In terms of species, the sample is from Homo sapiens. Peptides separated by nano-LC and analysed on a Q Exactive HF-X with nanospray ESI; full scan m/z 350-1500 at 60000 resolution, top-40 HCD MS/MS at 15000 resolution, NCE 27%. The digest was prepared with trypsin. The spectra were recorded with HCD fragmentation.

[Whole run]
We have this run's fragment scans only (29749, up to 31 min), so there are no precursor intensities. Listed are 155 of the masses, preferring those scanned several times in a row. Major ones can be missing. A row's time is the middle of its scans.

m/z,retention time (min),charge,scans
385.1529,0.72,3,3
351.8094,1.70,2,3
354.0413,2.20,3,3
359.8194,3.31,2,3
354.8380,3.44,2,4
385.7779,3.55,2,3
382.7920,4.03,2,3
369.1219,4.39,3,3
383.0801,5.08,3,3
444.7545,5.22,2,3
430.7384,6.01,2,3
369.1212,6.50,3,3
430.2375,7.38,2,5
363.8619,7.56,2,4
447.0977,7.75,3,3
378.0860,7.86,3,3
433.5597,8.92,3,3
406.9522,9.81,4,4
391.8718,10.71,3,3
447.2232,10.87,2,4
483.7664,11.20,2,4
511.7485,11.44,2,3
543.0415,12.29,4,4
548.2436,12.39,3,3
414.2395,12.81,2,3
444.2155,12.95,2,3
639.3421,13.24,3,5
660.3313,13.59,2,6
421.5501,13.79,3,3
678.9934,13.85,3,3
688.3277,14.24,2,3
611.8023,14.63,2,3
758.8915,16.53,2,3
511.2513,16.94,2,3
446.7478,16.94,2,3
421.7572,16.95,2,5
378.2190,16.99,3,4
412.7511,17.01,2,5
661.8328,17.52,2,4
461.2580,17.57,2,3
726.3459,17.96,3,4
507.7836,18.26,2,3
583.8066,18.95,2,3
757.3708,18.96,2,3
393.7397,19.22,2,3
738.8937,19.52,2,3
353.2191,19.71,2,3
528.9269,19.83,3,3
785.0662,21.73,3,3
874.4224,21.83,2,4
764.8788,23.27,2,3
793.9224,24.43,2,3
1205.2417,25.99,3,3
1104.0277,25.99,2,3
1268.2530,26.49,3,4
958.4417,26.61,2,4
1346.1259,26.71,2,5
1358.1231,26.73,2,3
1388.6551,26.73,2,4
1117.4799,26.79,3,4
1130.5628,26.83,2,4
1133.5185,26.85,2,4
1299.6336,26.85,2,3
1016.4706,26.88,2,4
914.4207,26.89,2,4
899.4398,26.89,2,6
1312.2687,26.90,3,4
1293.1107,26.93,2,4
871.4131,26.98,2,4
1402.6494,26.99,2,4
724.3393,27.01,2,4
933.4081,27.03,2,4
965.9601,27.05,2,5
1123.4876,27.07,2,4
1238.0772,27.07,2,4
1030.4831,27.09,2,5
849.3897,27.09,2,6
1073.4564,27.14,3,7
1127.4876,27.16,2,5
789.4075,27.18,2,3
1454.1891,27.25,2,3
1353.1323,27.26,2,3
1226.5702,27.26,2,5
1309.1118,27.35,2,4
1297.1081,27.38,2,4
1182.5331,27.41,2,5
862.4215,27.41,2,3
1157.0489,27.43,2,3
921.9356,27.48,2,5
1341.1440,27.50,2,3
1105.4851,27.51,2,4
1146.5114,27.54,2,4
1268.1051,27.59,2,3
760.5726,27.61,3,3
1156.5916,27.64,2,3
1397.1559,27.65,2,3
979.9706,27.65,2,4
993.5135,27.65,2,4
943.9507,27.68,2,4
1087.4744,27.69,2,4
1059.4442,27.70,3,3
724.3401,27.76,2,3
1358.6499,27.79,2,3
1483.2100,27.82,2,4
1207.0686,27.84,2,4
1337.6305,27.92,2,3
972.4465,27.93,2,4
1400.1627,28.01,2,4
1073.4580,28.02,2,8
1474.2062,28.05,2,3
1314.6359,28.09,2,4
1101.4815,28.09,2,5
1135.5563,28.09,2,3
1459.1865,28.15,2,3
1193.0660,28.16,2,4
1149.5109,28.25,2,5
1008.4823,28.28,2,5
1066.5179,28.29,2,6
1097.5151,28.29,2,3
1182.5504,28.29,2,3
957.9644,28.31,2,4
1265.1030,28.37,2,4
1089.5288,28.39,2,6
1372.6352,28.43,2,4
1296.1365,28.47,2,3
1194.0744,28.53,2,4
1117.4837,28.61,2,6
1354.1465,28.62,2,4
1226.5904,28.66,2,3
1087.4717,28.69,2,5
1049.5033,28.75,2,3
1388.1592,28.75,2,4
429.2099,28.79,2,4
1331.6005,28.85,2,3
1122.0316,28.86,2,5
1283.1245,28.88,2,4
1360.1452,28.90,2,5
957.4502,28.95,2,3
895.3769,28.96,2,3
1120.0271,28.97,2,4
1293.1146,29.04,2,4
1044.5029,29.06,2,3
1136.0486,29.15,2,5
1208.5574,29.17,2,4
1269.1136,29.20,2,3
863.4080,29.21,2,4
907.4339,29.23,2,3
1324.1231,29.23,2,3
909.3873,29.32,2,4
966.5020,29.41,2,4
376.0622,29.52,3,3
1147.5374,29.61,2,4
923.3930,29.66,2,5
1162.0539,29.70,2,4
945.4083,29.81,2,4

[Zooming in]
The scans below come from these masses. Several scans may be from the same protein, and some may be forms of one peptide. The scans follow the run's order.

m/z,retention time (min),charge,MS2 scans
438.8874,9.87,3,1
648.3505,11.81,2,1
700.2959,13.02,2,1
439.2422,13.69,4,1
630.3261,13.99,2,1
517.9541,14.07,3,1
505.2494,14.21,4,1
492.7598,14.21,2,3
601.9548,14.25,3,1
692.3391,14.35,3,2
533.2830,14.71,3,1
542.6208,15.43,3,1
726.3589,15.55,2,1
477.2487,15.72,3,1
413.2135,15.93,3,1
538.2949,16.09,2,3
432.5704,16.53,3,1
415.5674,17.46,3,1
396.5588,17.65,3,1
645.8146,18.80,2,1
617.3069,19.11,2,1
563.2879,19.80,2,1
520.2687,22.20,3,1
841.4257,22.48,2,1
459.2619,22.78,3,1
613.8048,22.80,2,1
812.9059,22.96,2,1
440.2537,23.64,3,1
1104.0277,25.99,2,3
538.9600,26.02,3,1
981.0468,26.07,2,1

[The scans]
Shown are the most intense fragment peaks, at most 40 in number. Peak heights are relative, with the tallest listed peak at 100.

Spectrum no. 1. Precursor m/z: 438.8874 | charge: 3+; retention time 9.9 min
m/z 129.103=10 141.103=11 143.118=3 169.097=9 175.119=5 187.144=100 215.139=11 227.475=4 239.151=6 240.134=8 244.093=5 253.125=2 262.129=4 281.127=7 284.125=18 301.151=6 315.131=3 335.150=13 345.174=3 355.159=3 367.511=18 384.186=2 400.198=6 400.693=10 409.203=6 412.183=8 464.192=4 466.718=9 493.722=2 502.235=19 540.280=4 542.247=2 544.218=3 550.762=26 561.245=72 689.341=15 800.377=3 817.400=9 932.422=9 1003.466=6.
Peak identities:
ion	m/z
y1	175.119
y2	335.150
y3	464.192
y4	561.245
y4 2+	281.127
y5	689.341
y5 2+	345.174
y6	817.400
y6 2+	409.203
y7	932.422
y7 2+	466.718
y8	1003.466
y8 2+	502.235
y9 2+	550.762
y9 3+	367.511
b2	215.139
y4-NH3	544.218
y6-NH3	800.377
y6-H2O 2+	400.198
y6-NH3 2+	400.693
y8-NH3 2+	493.722
y9-NH3 2+	542.247
a2	187.144
int(PA-CO)	141.103
int(PA)	169.097
int(DQ)	244.093
int(PAD)	284.125
int(ADQ)	315.131
int(PADQ)	412.183
int(PADQK)	540.280
Sequence: TLPADQKPEC(+57.02)R (confident, 99%)
Protein: Alpha-ketoglutarate-dependent dioxygenase FTO (FTO, Q9C0B1)

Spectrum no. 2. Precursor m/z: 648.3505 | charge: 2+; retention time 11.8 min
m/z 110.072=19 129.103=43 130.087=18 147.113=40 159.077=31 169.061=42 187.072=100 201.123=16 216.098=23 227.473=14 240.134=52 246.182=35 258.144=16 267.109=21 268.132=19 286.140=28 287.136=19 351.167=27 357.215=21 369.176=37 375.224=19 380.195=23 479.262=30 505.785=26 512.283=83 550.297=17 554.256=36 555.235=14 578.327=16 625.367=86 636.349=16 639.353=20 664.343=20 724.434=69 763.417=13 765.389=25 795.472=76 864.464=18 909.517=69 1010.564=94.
Peak identities:
ion	m/z
y1	147.113
y2	246.182
y3	375.224
y4	512.283
y5	625.367
y6	724.434
y7	795.472
y8	909.517
y9	1010.564
y9 2+	505.785
b2	187.072
b3	286.140
y1-H2O	129.103
y1-NH3	130.087
y3-H2O	357.215
b2-H2O	169.061
b3-H2O	268.132
b4-H2O	369.176
b6-H2O	554.256
a2	159.077
a3	258.144
precursor-H2O 2+	639.353
int(VT)	201.123
int(TN)	216.098
int(HE)	267.109
int(TNA)	287.136
int(LHE)	380.195
int(VLHE)	479.262
Imm-H	110.072
Sequence: EGVTNAVLHEVK (confident, 99%)
Protein: Alpha-ketoglutarate-dependent dioxygenase FTO (FTO, Q9C0B1)

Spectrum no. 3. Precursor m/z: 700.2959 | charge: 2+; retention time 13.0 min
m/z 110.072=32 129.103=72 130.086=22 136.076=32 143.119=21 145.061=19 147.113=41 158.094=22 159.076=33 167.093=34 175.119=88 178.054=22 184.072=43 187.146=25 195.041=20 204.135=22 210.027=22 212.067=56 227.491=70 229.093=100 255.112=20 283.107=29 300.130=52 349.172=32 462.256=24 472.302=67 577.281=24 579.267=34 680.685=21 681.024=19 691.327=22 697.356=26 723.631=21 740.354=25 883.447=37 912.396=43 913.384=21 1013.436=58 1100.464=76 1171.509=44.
Peak identities:
ion	m/z
y1	147.113
y3	349.172
y4	462.256
y5	577.281
y6	740.354
y7	912.396
y8	1013.436
y9	1100.464
y10	1171.509
b2	229.093
b3	300.130
y1-H2O	129.103
y1-NH3	130.086
b2-NH3	212.067
b3-NH3	283.107
int(AS)	159.076
Imm-Y	136.076
Sequence: NNASTD(+57.02)YDLSDK (tentative, 40%)
Protein: Large ribosomal subunit protein uL3 (RPL3, P39023), if the peptide is right

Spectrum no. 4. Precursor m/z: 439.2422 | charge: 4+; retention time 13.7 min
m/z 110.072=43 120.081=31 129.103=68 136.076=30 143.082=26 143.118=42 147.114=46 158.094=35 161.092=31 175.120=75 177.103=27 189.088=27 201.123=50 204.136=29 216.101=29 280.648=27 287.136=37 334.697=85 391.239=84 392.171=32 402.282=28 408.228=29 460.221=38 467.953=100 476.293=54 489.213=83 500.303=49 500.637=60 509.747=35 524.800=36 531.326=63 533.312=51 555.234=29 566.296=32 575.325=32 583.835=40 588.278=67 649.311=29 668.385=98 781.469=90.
Peak identities:
ion	m/z
y1	175.120
y3	402.282
y4	531.326
y5	668.385
y5 2+	334.697
y6	781.469
y6 2+	391.239
y8 2+	476.293
y9 2+	533.312
y10 2+	583.835
b4	489.213
b5	588.278
y1-NH3	158.094
y9-NH3 2+	524.800
y10-NH3 2+	575.325
int(VT)	201.123
int(TNA)	287.136
Imm-H	110.072
Sequence: (+43.01)-KMEGVTNAVLHEVKR (tentative, 40%)
Protein: Alpha-ketoglutarate-dependent dioxygenase FTO (FTO, Q9C0B1), if the peptide is right

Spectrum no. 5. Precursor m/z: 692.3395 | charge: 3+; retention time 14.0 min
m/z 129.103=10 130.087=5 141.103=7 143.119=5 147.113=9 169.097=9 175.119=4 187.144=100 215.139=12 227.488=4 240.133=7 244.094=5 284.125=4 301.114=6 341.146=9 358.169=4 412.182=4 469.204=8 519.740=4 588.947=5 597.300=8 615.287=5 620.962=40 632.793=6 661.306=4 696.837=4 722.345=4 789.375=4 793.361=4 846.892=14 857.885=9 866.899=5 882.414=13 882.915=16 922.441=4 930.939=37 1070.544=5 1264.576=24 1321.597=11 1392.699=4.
Compared with scan 1, the neutral mass is about 760.36 Da heavier. Recurring here: that scan's b2. Moved by the same mass, divided by the ion's charge: that scan's y7 2+ to 846.892 (y12 2+ here), y8 2+ to 882.414 (y13 2+ here), y9 2+ to 930.939 (y14 2+ here), y9 3+ to 620.962 (y14 3+ here).
Peak identities:
ion	m/z
y1	147.113
y5	722.345
y7 2+	519.740
y9	1264.576
y9 2+	632.793
y10 2+	696.837
y12 2+	846.892
y13 2+	882.414
y14 2+	930.939
y14 3+	620.962
b2	215.139
y1-H2O	129.103
y1-NH3	130.087
y14-NH3 2+	922.441
a2	187.144
int(PA-CO)	141.103
int(PA)	169.097
int(AD(+57.02))	244.094
int(D(+57.02)Q)	301.114
int(PAD(+57.02))	341.146
int(PAD(+57.02)Q)	469.204
int(PAD(+57.02)QK)	597.300
y13 2+ isotope	882.915
Sequence: TLPAD(+57.02)QKPEC(+57.02)RPYWEK (tentative, 60%)
Protein: Alpha-ketoglutarate-dependent dioxygenase FTO (FTO, Q9C0B1), if the peptide is right

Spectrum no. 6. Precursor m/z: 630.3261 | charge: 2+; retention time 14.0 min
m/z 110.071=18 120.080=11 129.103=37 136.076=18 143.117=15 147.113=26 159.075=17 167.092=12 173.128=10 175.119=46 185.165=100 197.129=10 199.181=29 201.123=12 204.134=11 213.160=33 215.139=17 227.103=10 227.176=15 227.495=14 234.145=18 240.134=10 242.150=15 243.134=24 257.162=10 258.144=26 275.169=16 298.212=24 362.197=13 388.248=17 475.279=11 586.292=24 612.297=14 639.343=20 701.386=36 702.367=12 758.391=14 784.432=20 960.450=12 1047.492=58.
Peak identities:
ion	m/z
y1	147.113
y3	362.197
y4	475.279
y6	701.386
y8	960.450
y9	1047.492
b2	213.160
y1-H2O	129.103
a2	185.165
Sequence: LVSSD(+57.02)PEINTK (leaning, 70%)
Protein: Nuclear migration protein nudC (NUDC, Q9Y266), if the peptide is right

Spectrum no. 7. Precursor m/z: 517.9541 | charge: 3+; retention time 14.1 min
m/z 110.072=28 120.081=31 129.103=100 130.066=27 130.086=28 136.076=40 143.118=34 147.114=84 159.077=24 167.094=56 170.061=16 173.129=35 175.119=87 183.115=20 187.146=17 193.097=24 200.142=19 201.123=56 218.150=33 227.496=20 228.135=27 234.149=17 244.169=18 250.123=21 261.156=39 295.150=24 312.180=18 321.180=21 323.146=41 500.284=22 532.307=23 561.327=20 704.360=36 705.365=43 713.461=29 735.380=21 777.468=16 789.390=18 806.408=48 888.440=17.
Peak identities:
ion	m/z
y1	147.114
y2	218.150
y5	532.307
y6	704.360
b7	777.468
y1-H2O	129.103
y1-NH3	130.086
y2-NH3	201.123
Sequence: KPPLLNNAD(+57.02)SVQAK (tentative, 40%)
Protein: Poly [ADP-ribose] polymerase 1 (PARP1, P09874), if the peptide is right

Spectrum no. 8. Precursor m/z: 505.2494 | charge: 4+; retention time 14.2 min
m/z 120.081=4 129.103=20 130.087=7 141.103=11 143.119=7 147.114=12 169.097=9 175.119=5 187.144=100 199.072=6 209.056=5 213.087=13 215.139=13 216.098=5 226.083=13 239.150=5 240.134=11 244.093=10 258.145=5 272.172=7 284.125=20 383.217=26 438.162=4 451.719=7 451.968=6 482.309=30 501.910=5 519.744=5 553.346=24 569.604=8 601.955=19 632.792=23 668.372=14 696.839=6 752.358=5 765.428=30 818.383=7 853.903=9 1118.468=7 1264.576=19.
Against scan 1, the neutral mass is about 703.33 Da heavier. The peaks in common include scan 1's b2. Moved by the same mass, divided by the ion's charge: scan 1's y4 to 1264.576 (y9 here), y4 2+ to 632.792 (y9 2+ here), y5 2+ to 696.839 (y10 2+ here), y7 2+ to 818.383 (y12 2+ here), y8 2+ to 853.903 (y13 2+ here).
Peak identities:
ion	m/z
y1	147.114
y7 2+	519.744
y9	1264.576
y9 2+	632.792
y10 2+	696.839
y12 2+	818.383
y13 2+	853.903
y13 3+	569.604
y14 3+	601.955
y14 4+	451.719
b2	215.139
y1-H2O	129.103
y1-NH3	130.087
y2-H2O	258.145
y11-NH3 2+	752.358
a2	187.144
int(PA-CO)	141.103
int(PA)	169.097
int(DQ-CO)	216.098
int(DQ)	244.093
int(PAD)	284.125
y14 4+ isotope	451.968
Sequence: TLPADQKPEC(+57.02)RPYWEK (fairly confident, 90%)
Protein: Alpha-ketoglutarate-dependent dioxygenase FTO (FTO, Q9C0B1)

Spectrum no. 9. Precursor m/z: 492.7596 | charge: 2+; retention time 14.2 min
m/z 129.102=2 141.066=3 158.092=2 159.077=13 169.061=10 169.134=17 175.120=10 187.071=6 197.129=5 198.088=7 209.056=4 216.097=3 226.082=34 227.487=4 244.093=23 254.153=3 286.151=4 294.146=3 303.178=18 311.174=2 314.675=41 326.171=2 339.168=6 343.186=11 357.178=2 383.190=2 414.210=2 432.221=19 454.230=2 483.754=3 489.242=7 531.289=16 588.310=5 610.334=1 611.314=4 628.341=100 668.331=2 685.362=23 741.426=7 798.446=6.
Peak identities:
ion	m/z
y1	175.120
y2	303.178
y3	432.221
y4	531.289
y5	628.341
y5 2+	314.675
y6	741.426
y7	798.446
b1	187.071
b2	244.093
b3	357.178
b4	454.230
y1-NH3	158.092
y2-NH3	286.151
y3-H2O	414.210
y5-H2O	610.334
y5-NH3	611.314
b2-H2O	226.082
b3-H2O	339.168
a1	159.077
a2	216.097
precursor-H2O 2+	483.754
int(PV-CO)	169.134
int(PV)	197.129
int(PVE)	326.171
Sequence: (+57.02)-EGLPVEQR (tentative, 50%); or E(+57.02)GLPVEQR (tentative, 40%)
Protein: Alpha-ketoglutarate-dependent dioxygenase FTO (FTO, Q9C0B1)

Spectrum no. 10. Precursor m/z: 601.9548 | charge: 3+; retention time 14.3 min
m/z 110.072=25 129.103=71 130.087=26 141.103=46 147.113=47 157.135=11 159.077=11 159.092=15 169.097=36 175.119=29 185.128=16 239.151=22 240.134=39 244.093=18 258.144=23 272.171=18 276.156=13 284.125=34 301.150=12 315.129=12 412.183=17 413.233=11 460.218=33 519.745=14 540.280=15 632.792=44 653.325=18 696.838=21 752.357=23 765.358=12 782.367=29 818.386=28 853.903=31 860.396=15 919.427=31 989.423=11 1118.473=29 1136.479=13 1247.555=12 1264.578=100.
Against scan 8, this peptide measures about 214.13 Da lighter. Shared peaks include scan 8's y1, y7 2+, y9, y9 2+, y10 2+, y12 2+ and y13 2+.
Peak identities:
ion	m/z
y1	147.113
y2	276.156
y7 2+	519.745
y9	1264.578
y9 2+	632.792
y10 2+	696.838
y12 2+	818.386
y13 2+	853.903
b2	169.097
b3	284.125
b4	412.183
b5	540.280
y1-H2O	129.103
y1-NH3	130.087
y2-H2O	258.144
y9-NH3	1247.555
y11-NH3 2+	752.357
a2	141.103
int(DQ)	244.093
int(ADQ)	315.129
Imm-W	159.092
Sequence: PADQKPEC(+57.02)RPYWEK (confident, 99%)
Protein: Alpha-ketoglutarate-dependent dioxygenase FTO (FTO, Q9C0B1)

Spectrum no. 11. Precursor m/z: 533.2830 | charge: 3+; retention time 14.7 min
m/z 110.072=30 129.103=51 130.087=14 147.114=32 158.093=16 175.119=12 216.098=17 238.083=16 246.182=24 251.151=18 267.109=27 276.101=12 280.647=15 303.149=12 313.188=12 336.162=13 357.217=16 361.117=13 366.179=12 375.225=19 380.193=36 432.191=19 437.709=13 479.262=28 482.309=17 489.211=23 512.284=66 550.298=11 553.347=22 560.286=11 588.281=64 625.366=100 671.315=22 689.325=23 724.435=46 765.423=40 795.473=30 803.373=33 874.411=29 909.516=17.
Compared with scan 2, the neutral mass is about 302.14 Da heavier. Recurring here: scan 2's y1, y2, y3, y4, y5, y6, y7 and y8. Shifted by that mass: scan 2's b2 to 489.211 (b4 here), b3 to 588.281 (b5 here).
Peak identities:
ion	m/z
y1	147.114
y2	246.182
y3	375.225
y4	512.284
y5	625.366
y5 2+	313.188
y6	724.435
y7	795.473
y8	909.516
b2	303.149
b3	432.191
b4	489.211
b5	588.281
b6	689.325
b7	803.373
b8	874.411
b8 2+	437.709
y1-H2O	129.103
y1-NH3	130.087
y3-H2O	357.217
b6-H2O	671.315
b6-H2O 2+	336.162
a5	560.286
int(TN)	216.098
int(LH)	251.151
int(HE)	267.109
int(HEV)	366.179
int(LHE)	380.193
int(VLHE)	479.262
Imm-H	110.072
Sequence: (+43.01)-KMEGVTNAVLHEVK (fairly confident, 85%)
Protein: Alpha-ketoglutarate-dependent dioxygenase FTO (FTO, Q9C0B1)

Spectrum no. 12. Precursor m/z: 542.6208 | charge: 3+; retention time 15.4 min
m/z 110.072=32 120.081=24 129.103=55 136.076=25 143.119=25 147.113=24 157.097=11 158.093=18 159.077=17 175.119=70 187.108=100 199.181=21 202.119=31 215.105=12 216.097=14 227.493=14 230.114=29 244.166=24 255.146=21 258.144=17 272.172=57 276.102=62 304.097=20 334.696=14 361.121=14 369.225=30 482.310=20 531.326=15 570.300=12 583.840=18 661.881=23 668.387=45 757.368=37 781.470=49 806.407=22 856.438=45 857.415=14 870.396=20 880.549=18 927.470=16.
Peak identities:
ion	m/z
y1	175.119
y4	531.326
y5	668.387
y5 2+	334.696
y6	781.470
y10 2+	583.840
y12 2+	661.881
b2	304.097
b3	361.121
y1-NH3	158.093
a2	276.102
int(GVT)	258.144
Imm-H	110.072
Sequence: (+43.01)-MEGVTNAVLHEVKR (leaning, 80%)
Protein: Alpha-ketoglutarate-dependent dioxygenase FTO (FTO, Q9C0B1), if the peptide is right

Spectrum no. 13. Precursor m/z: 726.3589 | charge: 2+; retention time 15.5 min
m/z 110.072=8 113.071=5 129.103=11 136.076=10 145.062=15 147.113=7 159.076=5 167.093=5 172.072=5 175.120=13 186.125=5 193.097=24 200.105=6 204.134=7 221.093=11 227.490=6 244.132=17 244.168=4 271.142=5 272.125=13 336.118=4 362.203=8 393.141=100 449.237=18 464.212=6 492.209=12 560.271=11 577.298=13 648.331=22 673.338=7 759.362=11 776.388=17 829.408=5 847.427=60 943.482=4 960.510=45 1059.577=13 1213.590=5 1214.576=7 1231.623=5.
Peak identities:
ion	m/z
y1	147.113
y2	204.134
y4	362.203
y5	449.237
y6	577.298
y7	648.331
y8	776.388
y9	847.427
y10	960.510
y11	1059.577
y12	1231.623
b2	221.093
b3	393.141
b4	492.209
y1-H2O	129.103
y2-H2O	186.125
y6-NH3	560.271
y8-NH3	759.362
y9-H2O	829.408
y10-NH3	943.482
a2	193.097
a4	464.212
int(SG)	145.062
int(GT)	159.076
int(AQ)	200.105
int(AQA)	271.142
int(D(+57.02)V)	272.125
int(YD(+57.02))	336.118
Imm-Y	136.076
Sequence: GYD(+57.02)VIAQAQSGTGK (fairly confident, 90%)
Protein: Eukaryotic initiation factor 4A-I (EIF4A1, P60842) (or a close relative)

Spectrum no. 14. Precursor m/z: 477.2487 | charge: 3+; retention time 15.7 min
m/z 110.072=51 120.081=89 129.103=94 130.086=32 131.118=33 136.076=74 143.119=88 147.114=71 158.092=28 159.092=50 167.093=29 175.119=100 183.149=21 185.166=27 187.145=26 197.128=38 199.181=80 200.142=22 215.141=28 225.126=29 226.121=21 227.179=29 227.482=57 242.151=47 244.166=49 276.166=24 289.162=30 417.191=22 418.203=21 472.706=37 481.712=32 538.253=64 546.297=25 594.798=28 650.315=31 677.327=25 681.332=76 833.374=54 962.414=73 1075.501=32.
Peak identities:
ion	m/z
y1	175.119
y2	289.162
y3	418.203
y4	546.297
y6	833.374
y6 2+	417.191
y7	962.414
y7 2+	481.712
y8	1075.501
y8 2+	538.253
y9 2+	594.798
b2	242.151
y1-NH3	158.092
y7-H2O 2+	472.706
y10-NH3 2+	650.315
b2-NH3	225.126
Sequence: LQLLED(+57.02)DKENR (doubtful, 35%); or LQLLEDD(+57.02)KENR (doubtful, 35%)
Protein: Poly [ADP-ribose] polymerase 1 (PARP1, P09874), if the peptide is right

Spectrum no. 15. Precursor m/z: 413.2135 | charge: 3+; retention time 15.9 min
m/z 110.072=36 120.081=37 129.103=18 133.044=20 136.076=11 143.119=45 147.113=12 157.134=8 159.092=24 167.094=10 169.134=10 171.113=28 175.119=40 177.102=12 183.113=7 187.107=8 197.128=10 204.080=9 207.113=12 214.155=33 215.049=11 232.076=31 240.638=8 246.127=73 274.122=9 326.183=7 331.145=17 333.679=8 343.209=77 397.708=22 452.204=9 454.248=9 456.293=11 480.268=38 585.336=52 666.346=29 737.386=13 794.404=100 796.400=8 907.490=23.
Peak identities:
ion	m/z
y1	175.119
y3	343.209
y4	480.268
y4 2+	240.638
y5	666.346
y5 2+	333.679
y6	737.386
y7	794.404
y7 2+	397.708
y8	907.490
y8 2+	454.248
b2	171.113
b3	331.145
y3-NH3	326.183
a2	143.119
int(AC(+57.02)-CO)	204.080
int(AC(+57.02))	232.076
int(C(+57.02)I-CO)	246.127
int(C(+57.02)I)	274.122
int(GAWH)	452.204
Imm-H	110.072
Imm-C(cam)	133.044
Imm-W	159.092
Sequence: VAC(+57.02)IGAWHPAR (confident, 99%)
Protein: Large ribosomal subunit protein uL3 (RPL3, P39023) (or a close relative)

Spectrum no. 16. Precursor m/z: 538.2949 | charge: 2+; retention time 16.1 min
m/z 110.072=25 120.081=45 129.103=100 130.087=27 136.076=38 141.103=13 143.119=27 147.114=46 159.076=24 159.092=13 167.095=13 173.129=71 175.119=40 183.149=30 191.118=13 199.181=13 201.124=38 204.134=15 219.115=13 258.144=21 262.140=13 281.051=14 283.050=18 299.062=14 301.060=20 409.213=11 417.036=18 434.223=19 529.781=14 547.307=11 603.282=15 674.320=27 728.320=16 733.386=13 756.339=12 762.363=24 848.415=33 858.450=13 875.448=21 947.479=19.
Peak identities:
ion	m/z
y1	147.114
y3	434.223
y4	547.307
y5	733.386
y6	848.415
y7	947.479
y1-H2O	129.103
y1-NH3	130.087
precursor-NH3 2+	529.781
Imm-W	159.092
Sequence: KVDWLTE(+57.02)K (leaning, 65%)
Protein: Eukaryotic initiation factor 4A-I (EIF4A1, P60842) (or a close relative), if the peptide is right

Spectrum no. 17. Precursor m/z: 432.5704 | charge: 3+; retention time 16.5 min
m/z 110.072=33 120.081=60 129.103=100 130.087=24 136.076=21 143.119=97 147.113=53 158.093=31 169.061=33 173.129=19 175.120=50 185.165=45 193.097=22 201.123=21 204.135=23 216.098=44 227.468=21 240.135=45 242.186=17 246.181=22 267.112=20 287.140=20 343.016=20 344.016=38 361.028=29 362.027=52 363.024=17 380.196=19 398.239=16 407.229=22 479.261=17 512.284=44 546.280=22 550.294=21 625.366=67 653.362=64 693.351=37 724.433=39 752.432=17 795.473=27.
Same neutral mass as scan 2, at another charge, but 5 min later. Shared peaks include that scan's y1, y2, y4, y5, y6 and y7.
Peak identities:
ion	m/z
y1	147.113
y2	246.181
y4	512.284
y5	625.366
y6	724.433
y7	795.473
y7 2+	398.239
y1-H2O	129.103
y1-NH3	130.087
b2-H2O	169.061
int(LHE)	380.196
int(VLHE)	479.261
Imm-H	110.072
Sequence: EGVTNAVLHEVK (confident, 99%)
Protein: Alpha-ketoglutarate-dependent dioxygenase FTO (FTO, Q9C0B1)

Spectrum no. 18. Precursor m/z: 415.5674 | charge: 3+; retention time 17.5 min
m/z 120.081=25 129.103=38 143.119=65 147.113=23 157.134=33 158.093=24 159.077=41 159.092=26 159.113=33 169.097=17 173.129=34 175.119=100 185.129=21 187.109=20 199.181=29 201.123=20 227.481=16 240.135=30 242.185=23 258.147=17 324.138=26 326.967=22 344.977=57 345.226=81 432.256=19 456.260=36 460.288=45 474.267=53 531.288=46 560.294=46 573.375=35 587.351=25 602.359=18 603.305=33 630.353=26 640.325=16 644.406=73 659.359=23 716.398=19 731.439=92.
Peak identities:
ion	m/z
y1	175.119
y3	345.226
y4	474.267
y5	587.351
b2	258.147
y1-NH3	158.093
y4-H2O	456.260
b2-H2O	240.135
b5-H2O	640.325
Sequence: KEE(+57.02)LTLEGIR (leaning, 65%)
Protein: Eukaryotic initiation factor 4A-I (EIF4A1, P60842), if the peptide is right

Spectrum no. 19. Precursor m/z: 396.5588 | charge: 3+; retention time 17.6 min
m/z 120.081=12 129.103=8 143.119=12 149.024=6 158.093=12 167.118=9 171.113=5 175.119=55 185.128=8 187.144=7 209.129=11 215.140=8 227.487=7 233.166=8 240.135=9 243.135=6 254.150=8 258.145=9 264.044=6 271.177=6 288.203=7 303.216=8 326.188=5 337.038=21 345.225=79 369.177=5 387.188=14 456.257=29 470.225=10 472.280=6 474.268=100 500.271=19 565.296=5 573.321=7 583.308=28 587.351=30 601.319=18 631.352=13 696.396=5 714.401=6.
Peak identities:
ion	m/z
y1	175.119
y2	288.203
y3	345.225
y4	474.268
y5	587.351
b2	258.145
b3	387.188
b4	500.271
b5	601.319
b6	714.401
y1-NH3	158.093
y2-NH3	271.177
y4-H2O	456.257
b2-H2O	240.135
b3-H2O	369.177
b5-H2O	583.308
b6-H2O	696.396
a4	472.280
a5	573.321
int(GI-CO)	143.119
int(GI)	171.113
int(LT-CO)	187.144
int(LT)	215.140
int(EL)	243.135
Sequence: KEELTLEGIR (confident, 99%)
Protein: Eukaryotic initiation factor 4A-I (EIF4A1, P60842)

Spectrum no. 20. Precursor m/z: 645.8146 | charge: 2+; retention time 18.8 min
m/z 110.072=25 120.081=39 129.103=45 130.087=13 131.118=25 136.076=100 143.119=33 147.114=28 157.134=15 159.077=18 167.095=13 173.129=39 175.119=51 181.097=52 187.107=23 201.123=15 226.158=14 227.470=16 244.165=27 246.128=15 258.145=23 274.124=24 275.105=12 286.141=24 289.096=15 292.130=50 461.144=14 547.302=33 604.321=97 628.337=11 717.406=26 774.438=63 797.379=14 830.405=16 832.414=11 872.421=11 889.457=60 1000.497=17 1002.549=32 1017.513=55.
Peak identities:
ion	m/z
y1	175.119
y5	547.302
y6	604.321
y7	717.406
y8	889.457
y9	1017.513
b2	274.124
y8-NH3	872.421
y9-NH3	1000.497
a2	246.128
int(C(+57.02)QD(+57.02))	461.144
Imm-F	120.081
Sequence: LC(+57.02)QD(+57.02)LGPGAFR (leaning, 75%)
Protein: Alpha-2-antiplasmin (SERPINF2, P08697), if the peptide is right

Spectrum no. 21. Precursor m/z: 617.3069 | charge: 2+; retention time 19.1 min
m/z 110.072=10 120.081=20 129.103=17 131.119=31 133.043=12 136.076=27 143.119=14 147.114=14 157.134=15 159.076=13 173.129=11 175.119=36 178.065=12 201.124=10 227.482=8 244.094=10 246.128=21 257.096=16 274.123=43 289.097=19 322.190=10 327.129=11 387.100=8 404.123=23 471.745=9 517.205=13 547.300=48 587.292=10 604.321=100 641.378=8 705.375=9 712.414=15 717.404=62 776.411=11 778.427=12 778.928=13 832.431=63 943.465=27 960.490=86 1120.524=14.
Peak identities:
ion	m/z
y1	175.119
y2	322.190
y5	547.300
y6	604.321
y7	717.404
y8	832.431
y9	960.490
y10	1120.524
b2	274.123
b4	517.205
y6-NH3	587.292
y9-NH3	943.465
y9-H2O 2+	471.745
a2	246.128
int(QD)	244.094
int(C(+57.02)Q)	289.097
int(C(+57.02)QD)	404.123
Imm-F	120.081
Imm-C(cam)	133.043
Sequence: LC(+57.02)QDLGPGAFR (confident, 99%)
Protein: Alpha-2-antiplasmin (SERPINF2, P08697)

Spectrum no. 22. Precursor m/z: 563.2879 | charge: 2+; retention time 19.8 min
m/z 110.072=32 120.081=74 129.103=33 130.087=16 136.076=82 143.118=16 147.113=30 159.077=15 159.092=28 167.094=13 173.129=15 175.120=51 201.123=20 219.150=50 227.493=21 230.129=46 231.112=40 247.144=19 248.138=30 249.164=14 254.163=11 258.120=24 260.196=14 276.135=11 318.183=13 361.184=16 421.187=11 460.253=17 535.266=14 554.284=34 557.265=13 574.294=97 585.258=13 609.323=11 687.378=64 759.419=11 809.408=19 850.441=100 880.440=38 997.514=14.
Peak identities:
ion	m/z
y1	175.120
y2	361.184
y3	460.253
y4	574.294
y5	687.378
y6	850.441
y7	997.514
b2	276.135
y4-NH3	557.265
b3-H2O	421.187
a2	248.138
precursor-H2O 2+	554.284
Imm-F	120.081
Imm-Y	136.076
Sequence: QFYINVE(+57.02)R (fairly confident, 90%)
Protein: Eukaryotic initiation factor 4A-I (EIF4A1, P60842) (or a close relative)

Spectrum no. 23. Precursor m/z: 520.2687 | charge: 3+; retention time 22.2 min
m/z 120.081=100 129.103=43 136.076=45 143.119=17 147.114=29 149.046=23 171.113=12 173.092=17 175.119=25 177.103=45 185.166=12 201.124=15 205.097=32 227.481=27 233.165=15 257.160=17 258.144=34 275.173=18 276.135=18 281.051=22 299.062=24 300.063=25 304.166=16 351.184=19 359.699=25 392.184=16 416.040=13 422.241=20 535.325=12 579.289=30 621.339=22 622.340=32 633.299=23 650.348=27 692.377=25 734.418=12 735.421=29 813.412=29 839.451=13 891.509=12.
Peak identities:
ion	m/z
y1	147.114
y2	275.173
y3	422.241
y4	535.325
y5	650.348
y6	813.412
b2	205.097
b5	633.299
y1-H2O	129.103
y2-H2O	257.160
y2-NH3	258.144
a2	177.103
int(FQ)	276.135
int(IYD)	392.184
Imm-F	120.081
Imm-Y	136.076
Sequence: GFKD(+57.02)QIYDIFQK (tentative, 55%); or (+57.02)-GFKDQIYDIFQK (doubtful, 15%)
Protein: Eukaryotic initiation factor 4A-I (EIF4A1, P60842), if the peptide is right

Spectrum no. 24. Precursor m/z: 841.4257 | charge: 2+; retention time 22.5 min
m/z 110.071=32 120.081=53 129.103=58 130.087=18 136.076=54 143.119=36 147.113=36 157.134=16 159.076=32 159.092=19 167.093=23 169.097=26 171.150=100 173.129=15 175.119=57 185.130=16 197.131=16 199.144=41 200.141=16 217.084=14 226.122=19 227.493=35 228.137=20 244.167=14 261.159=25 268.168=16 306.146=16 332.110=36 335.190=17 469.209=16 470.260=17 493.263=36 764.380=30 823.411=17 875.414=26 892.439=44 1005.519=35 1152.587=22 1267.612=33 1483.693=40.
Peak identities:
ion	m/z
y1	147.113
y3	335.190
y5	493.263
y7	764.380
y8	892.439
y9	1005.519
y10	1152.587
y11	1267.612
y13	1483.693
b2	199.144
y1-H2O	129.103
y1-NH3	130.087
y8-NH3	875.414
b3-H2O	268.168
a2	171.150
int(SA)	159.076
int(SE)	217.084
int(FL)	261.159
int(SED)	332.110
Imm-F	120.081
Sequence: VVSEDFLQD(+57.02)VSASTK (tentative, 40%)
Protein: Poly [ADP-ribose] polymerase 1 (PARP1, P09874), if the peptide is right

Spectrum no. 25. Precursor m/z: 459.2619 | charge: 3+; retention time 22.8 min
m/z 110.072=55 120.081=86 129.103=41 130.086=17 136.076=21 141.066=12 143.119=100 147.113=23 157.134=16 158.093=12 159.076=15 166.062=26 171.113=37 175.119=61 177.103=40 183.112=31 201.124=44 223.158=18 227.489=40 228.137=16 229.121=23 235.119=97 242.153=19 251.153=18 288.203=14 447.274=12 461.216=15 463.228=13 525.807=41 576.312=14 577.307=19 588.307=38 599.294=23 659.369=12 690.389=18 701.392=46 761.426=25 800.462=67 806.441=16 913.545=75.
Peak identities:
ion	m/z
y1	175.119
y2	288.203
y4	588.307
y5	701.392
y6	800.462
y7	913.545
y8 2+	525.807
b2	229.121
b4	463.228
b5	576.312
y1-NH3	158.093
a2	201.124
int(PHLV)	447.274
Imm-H	110.072
Sequence: LDPHLVLD(+57.02)QLR (leaning, 75%)
Protein: Myosin-9 (MYH9, P35579) (or a close relative), if the peptide is right

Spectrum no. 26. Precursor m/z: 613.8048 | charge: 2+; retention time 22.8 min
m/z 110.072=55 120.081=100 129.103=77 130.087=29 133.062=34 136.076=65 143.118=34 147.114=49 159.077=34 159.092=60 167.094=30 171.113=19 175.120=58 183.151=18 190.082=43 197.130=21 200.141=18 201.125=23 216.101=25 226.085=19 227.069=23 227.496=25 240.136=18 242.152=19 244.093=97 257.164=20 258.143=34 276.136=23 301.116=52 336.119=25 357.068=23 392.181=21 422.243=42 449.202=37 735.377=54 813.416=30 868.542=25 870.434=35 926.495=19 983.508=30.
Peak identities:
ion	m/z
y1	147.114
y3	422.243
y6	870.434
y7	983.508
b2	244.093
y1-H2O	129.103
y1-NH3	130.087
y2-NH3	258.143
b2-H2O	226.085
b2-NH3	227.069
a2	216.101
int(IYD(+57.02))	449.202
Imm-F	120.081
Imm-Y	136.076
Sequence: DQIYD(+57.02)IFQK (leaning, 70%)
Protein: Eukaryotic initiation factor 4A-I (EIF4A1, P60842), if the peptide is right

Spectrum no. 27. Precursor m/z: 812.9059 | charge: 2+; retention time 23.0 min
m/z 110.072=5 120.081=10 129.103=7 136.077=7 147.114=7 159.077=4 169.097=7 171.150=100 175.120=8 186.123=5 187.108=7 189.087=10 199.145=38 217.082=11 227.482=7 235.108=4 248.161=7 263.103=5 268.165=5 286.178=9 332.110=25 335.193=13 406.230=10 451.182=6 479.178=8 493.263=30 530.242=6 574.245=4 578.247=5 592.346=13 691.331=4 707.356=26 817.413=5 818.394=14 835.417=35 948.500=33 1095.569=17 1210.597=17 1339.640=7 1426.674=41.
Peak identities:
ion	m/z
y1	147.114
y2	248.161
y3	335.193
y4	406.230
y5	493.263
y7	707.356
y8	835.417
y9	948.500
y10	1095.569
y11	1210.597
y12	1339.640
y13	1426.674
b2	199.145
b3	286.178
b5	530.242
y1-H2O	129.103
y8-H2O	817.413
y8-NH3	818.394
b3-H2O	268.165
a2	171.150
int(SA)	159.077
int(VS-H2O)	169.097
int(VS)	187.108
int(ST)	189.087
int(SE)	217.082
int(DF-CO)	235.108
int(DF)	263.103
int(SED)	332.110
int(SEDF)	479.178
Imm-F	120.081
Sequence: VVSEDFLQDVSASTK (confident, 99%)
Protein: Poly [ADP-ribose] polymerase 1 (PARP1, P09874)

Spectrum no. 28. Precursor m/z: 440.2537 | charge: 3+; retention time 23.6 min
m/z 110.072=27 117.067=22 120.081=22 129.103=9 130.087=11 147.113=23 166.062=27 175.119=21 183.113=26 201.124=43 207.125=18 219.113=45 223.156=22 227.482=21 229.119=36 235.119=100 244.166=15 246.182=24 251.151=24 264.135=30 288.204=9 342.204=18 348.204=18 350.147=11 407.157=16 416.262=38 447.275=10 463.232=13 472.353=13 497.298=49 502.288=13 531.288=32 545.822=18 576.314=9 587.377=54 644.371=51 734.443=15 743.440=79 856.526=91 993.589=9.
Peak identities:
ion	m/z
y1	175.119
y2	288.204
y3	416.262
y4	531.288
y5	644.371
y6	743.440
y7	856.526
y8	993.589
y8 2+	497.298
y9 2+	545.822
b2	229.119
b4	463.232
b5	576.314
a2	201.124
int(PH-CO)	207.125
int(HL-CO)	223.156
int(PH)	235.119
int(HL)	251.151
int(PHL)	348.204
int(DPH)	350.147
int(PHLV)	447.275
Imm-H	110.072
Sequence: LDPHLVLDQLR (confident, 99%)
Protein: Myosin-9 (MYH9, P35579) (or a close relative)

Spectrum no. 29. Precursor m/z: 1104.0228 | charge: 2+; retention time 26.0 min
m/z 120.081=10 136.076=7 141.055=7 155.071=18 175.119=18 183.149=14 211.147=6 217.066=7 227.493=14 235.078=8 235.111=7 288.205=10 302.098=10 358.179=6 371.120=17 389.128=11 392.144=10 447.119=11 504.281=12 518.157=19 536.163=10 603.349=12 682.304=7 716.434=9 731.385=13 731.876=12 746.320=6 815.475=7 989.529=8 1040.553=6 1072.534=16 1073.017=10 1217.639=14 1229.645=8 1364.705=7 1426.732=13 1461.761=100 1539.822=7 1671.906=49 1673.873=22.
Peak identities:
ion	m/z
y1	175.119
y2	288.205
y4	504.281
y5	603.349
y6	716.434
y8	989.529
y10	1217.639
y11	1364.705
y12	1461.761
y12 2+	731.385
y14	1671.906
b3	302.098
b4	389.128
b5	536.163
b4-H2O	371.120
b5-H2O	518.157
b7-CH4SO	682.304
int(PL-CO)	183.149
int(PL)	211.147
int(M(+15.99)PL)	358.179
Imm-F	120.081
Sequence: DDASM(+15.99)PLPFDLTD(+57.02)IVSELR (leaning, 70%)
Protein: Alpha-ketoglutarate-dependent dioxygenase FTO (FTO, Q9C0B1), if the peptide is right

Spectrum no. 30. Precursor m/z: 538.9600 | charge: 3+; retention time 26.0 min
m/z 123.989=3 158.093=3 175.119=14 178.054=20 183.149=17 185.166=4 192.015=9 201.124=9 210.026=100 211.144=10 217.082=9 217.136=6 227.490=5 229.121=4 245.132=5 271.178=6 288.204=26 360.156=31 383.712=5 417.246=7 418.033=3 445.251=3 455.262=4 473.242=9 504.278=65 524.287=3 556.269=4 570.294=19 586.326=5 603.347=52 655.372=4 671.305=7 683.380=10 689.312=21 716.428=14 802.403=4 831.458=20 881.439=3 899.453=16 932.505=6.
Peak identities:
ion	m/z
y1	175.119
y2	288.204
y3	417.246
y4	504.278
y5	603.347
y6	716.428
y7	831.458
y8	932.505
b2	211.144
b4	455.262
b5	570.294
b6	683.380
b8	899.453
y1-NH3	158.093
y2-NH3	271.178
b8-H2O	881.439
a2	183.149
int(TD)	217.082
int(PFD)	360.156
int(LPFD)	473.242
int(PFDLTD)	689.312
Sequence: PLPFDLTDIVSELR (confident, 99%)
Protein: Alpha-ketoglutarate-dependent dioxygenase FTO (FTO, Q9C0B1)

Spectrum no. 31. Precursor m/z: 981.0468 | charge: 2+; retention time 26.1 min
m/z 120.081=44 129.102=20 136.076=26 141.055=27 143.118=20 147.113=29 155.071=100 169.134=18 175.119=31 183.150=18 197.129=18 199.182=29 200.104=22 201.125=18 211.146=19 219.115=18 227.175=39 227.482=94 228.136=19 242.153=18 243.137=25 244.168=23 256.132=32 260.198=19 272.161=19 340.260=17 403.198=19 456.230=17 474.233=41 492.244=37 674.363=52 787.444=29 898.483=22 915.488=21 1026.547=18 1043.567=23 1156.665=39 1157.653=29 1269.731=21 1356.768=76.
Peak identities:
ion	m/z
y1	147.113
y2	260.198
y5	674.363
y6	787.444
y8	1043.567
y9	1156.665
y10	1269.731
y11	1356.768
b5	492.244
y1-H2O	129.102
y7-NH3	898.483
y8-NH3	1026.547
b3-H2O	256.132
b4-H2O	403.198
b5-H2O	474.233
int(IL)	227.175
int(AIS)	272.161
Imm-F	120.081
Sequence: TATFAISILQQIELD(+57.02)LK (tentative, 45%); or TATFAISILQQIE(+57.02)LDLK (doubtful, 30%)
Protein: Eukaryotic initiation factor 4A-I (EIF4A1, P60842), if the peptide is right

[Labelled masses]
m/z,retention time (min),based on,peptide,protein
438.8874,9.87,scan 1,TLPADQKPEC(+57.02)R,FTO
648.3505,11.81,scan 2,EGVTNAVLHEVK,FTO
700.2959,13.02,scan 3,NNASTD(+57.02)YDLSDK (only a guess),"RPL3, if the peptide is right"
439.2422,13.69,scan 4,(+43.01)-KMEGVTNAVLHEVKR (only a guess),"FTO, if the peptide is right"
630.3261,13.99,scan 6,LVSSD(+57.02)PEINTK (uncertain),"NUDC, if the peptide is right"
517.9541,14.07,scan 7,KPPLLNNAD(+57.02)SVQAK (only a guess),"PARP1, if the peptide is right"
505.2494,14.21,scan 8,TLPADQKPEC(+57.02)RPYWEK,FTO
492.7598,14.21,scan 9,(+57.02)-EGLPVEQR (site uncertain),FTO
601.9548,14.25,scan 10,PADQKPEC(+57.02)RPYWEK,FTO
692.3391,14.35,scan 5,TLPAD(+57.02)QKPEC(+57.02)RPYWEK (uncertain),"FTO, if the peptide is right"
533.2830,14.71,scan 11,(+43.01)-KMEGVTNAVLHEVK,FTO
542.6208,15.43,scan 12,(+43.01)-MEGVTNAVLHEVKR (uncertain),"FTO, if the peptide is right"
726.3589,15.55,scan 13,GYD(+57.02)VIAQAQSGTGK,EIF4A1 (or a close relative)
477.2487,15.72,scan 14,LQLLED(+57.02)DKENR (only a guess),"PARP1, if the peptide is right"
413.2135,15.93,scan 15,VAC(+57.02)IGAWHPAR,RPL3 (or a close relative)
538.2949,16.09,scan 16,KVDWLTE(+57.02)K (uncertain),"EIF4A1 (or a close relative), if the peptide is right"
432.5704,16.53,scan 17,EGVTNAVLHEVK,FTO
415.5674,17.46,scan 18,KEE(+57.02)LTLEGIR (uncertain),"EIF4A1, if the peptide is right"
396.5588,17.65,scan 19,KEELTLEGIR,EIF4A1
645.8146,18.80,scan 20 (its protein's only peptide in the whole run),LC(+57.02)QD(+57.02)LGPGAFR (uncertain),"SERPINF2, if the peptide is right (rests on one peptide)"
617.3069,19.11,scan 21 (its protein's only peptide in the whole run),LC(+57.02)QDLGPGAFR,SERPINF2 (rests on one peptide)
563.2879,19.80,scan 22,QFYINVE(+57.02)R,EIF4A1 (or a close relative)
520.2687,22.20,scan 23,GFKD(+57.02)QIYDIFQK (uncertain),"EIF4A1, if the peptide is right"
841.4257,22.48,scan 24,VVSEDFLQD(+57.02)VSASTK (only a guess),"PARP1, if the peptide is right"
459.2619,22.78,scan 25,LDPHLVLD(+57.02)QLR (uncertain),"MYH9 (or a close relative), if the peptide is right"
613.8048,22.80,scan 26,DQIYD(+57.02)IFQK (uncertain),"EIF4A1, if the peptide is right"
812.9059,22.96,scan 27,VVSEDFLQDVSASTK,PARP1
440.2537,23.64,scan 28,LDPHLVLDQLR,MYH9 (or a close relative)
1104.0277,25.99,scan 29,DDASM(+15.99)PLPFDLTD(+57.02)IVSELR (uncertain),"FTO, if the peptide is right"
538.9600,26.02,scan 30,PLPFDLTDIVSELR,FTO
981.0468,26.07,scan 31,TATFAISILQQIELD(+57.02)LK (only a guess),"EIF4A1, if the peptide is right"

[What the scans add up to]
- Scans 1, 2, 8, 9, 10, 11, 17 and 30: 7 peptides of Alpha-ketoglutarate-dependent dioxygenase FTO (FTO, Q9C0B1). These scans cover residues 409-422, 424-431, 463-478 and 484-497 of its 505 residues. Scans 4, 5, 12 and 29 may belong here too.
- Scans 13, 19 and 22: 3 peptides of Eukaryotic initiation factor 4A-I (EIF4A1, P60842). These scans cover residues 69-82 and 238-255 of its 406 residues. 2 of the peptides could also come from a close relative. Scans 16, 18, 23, 26 and 31 may belong here too.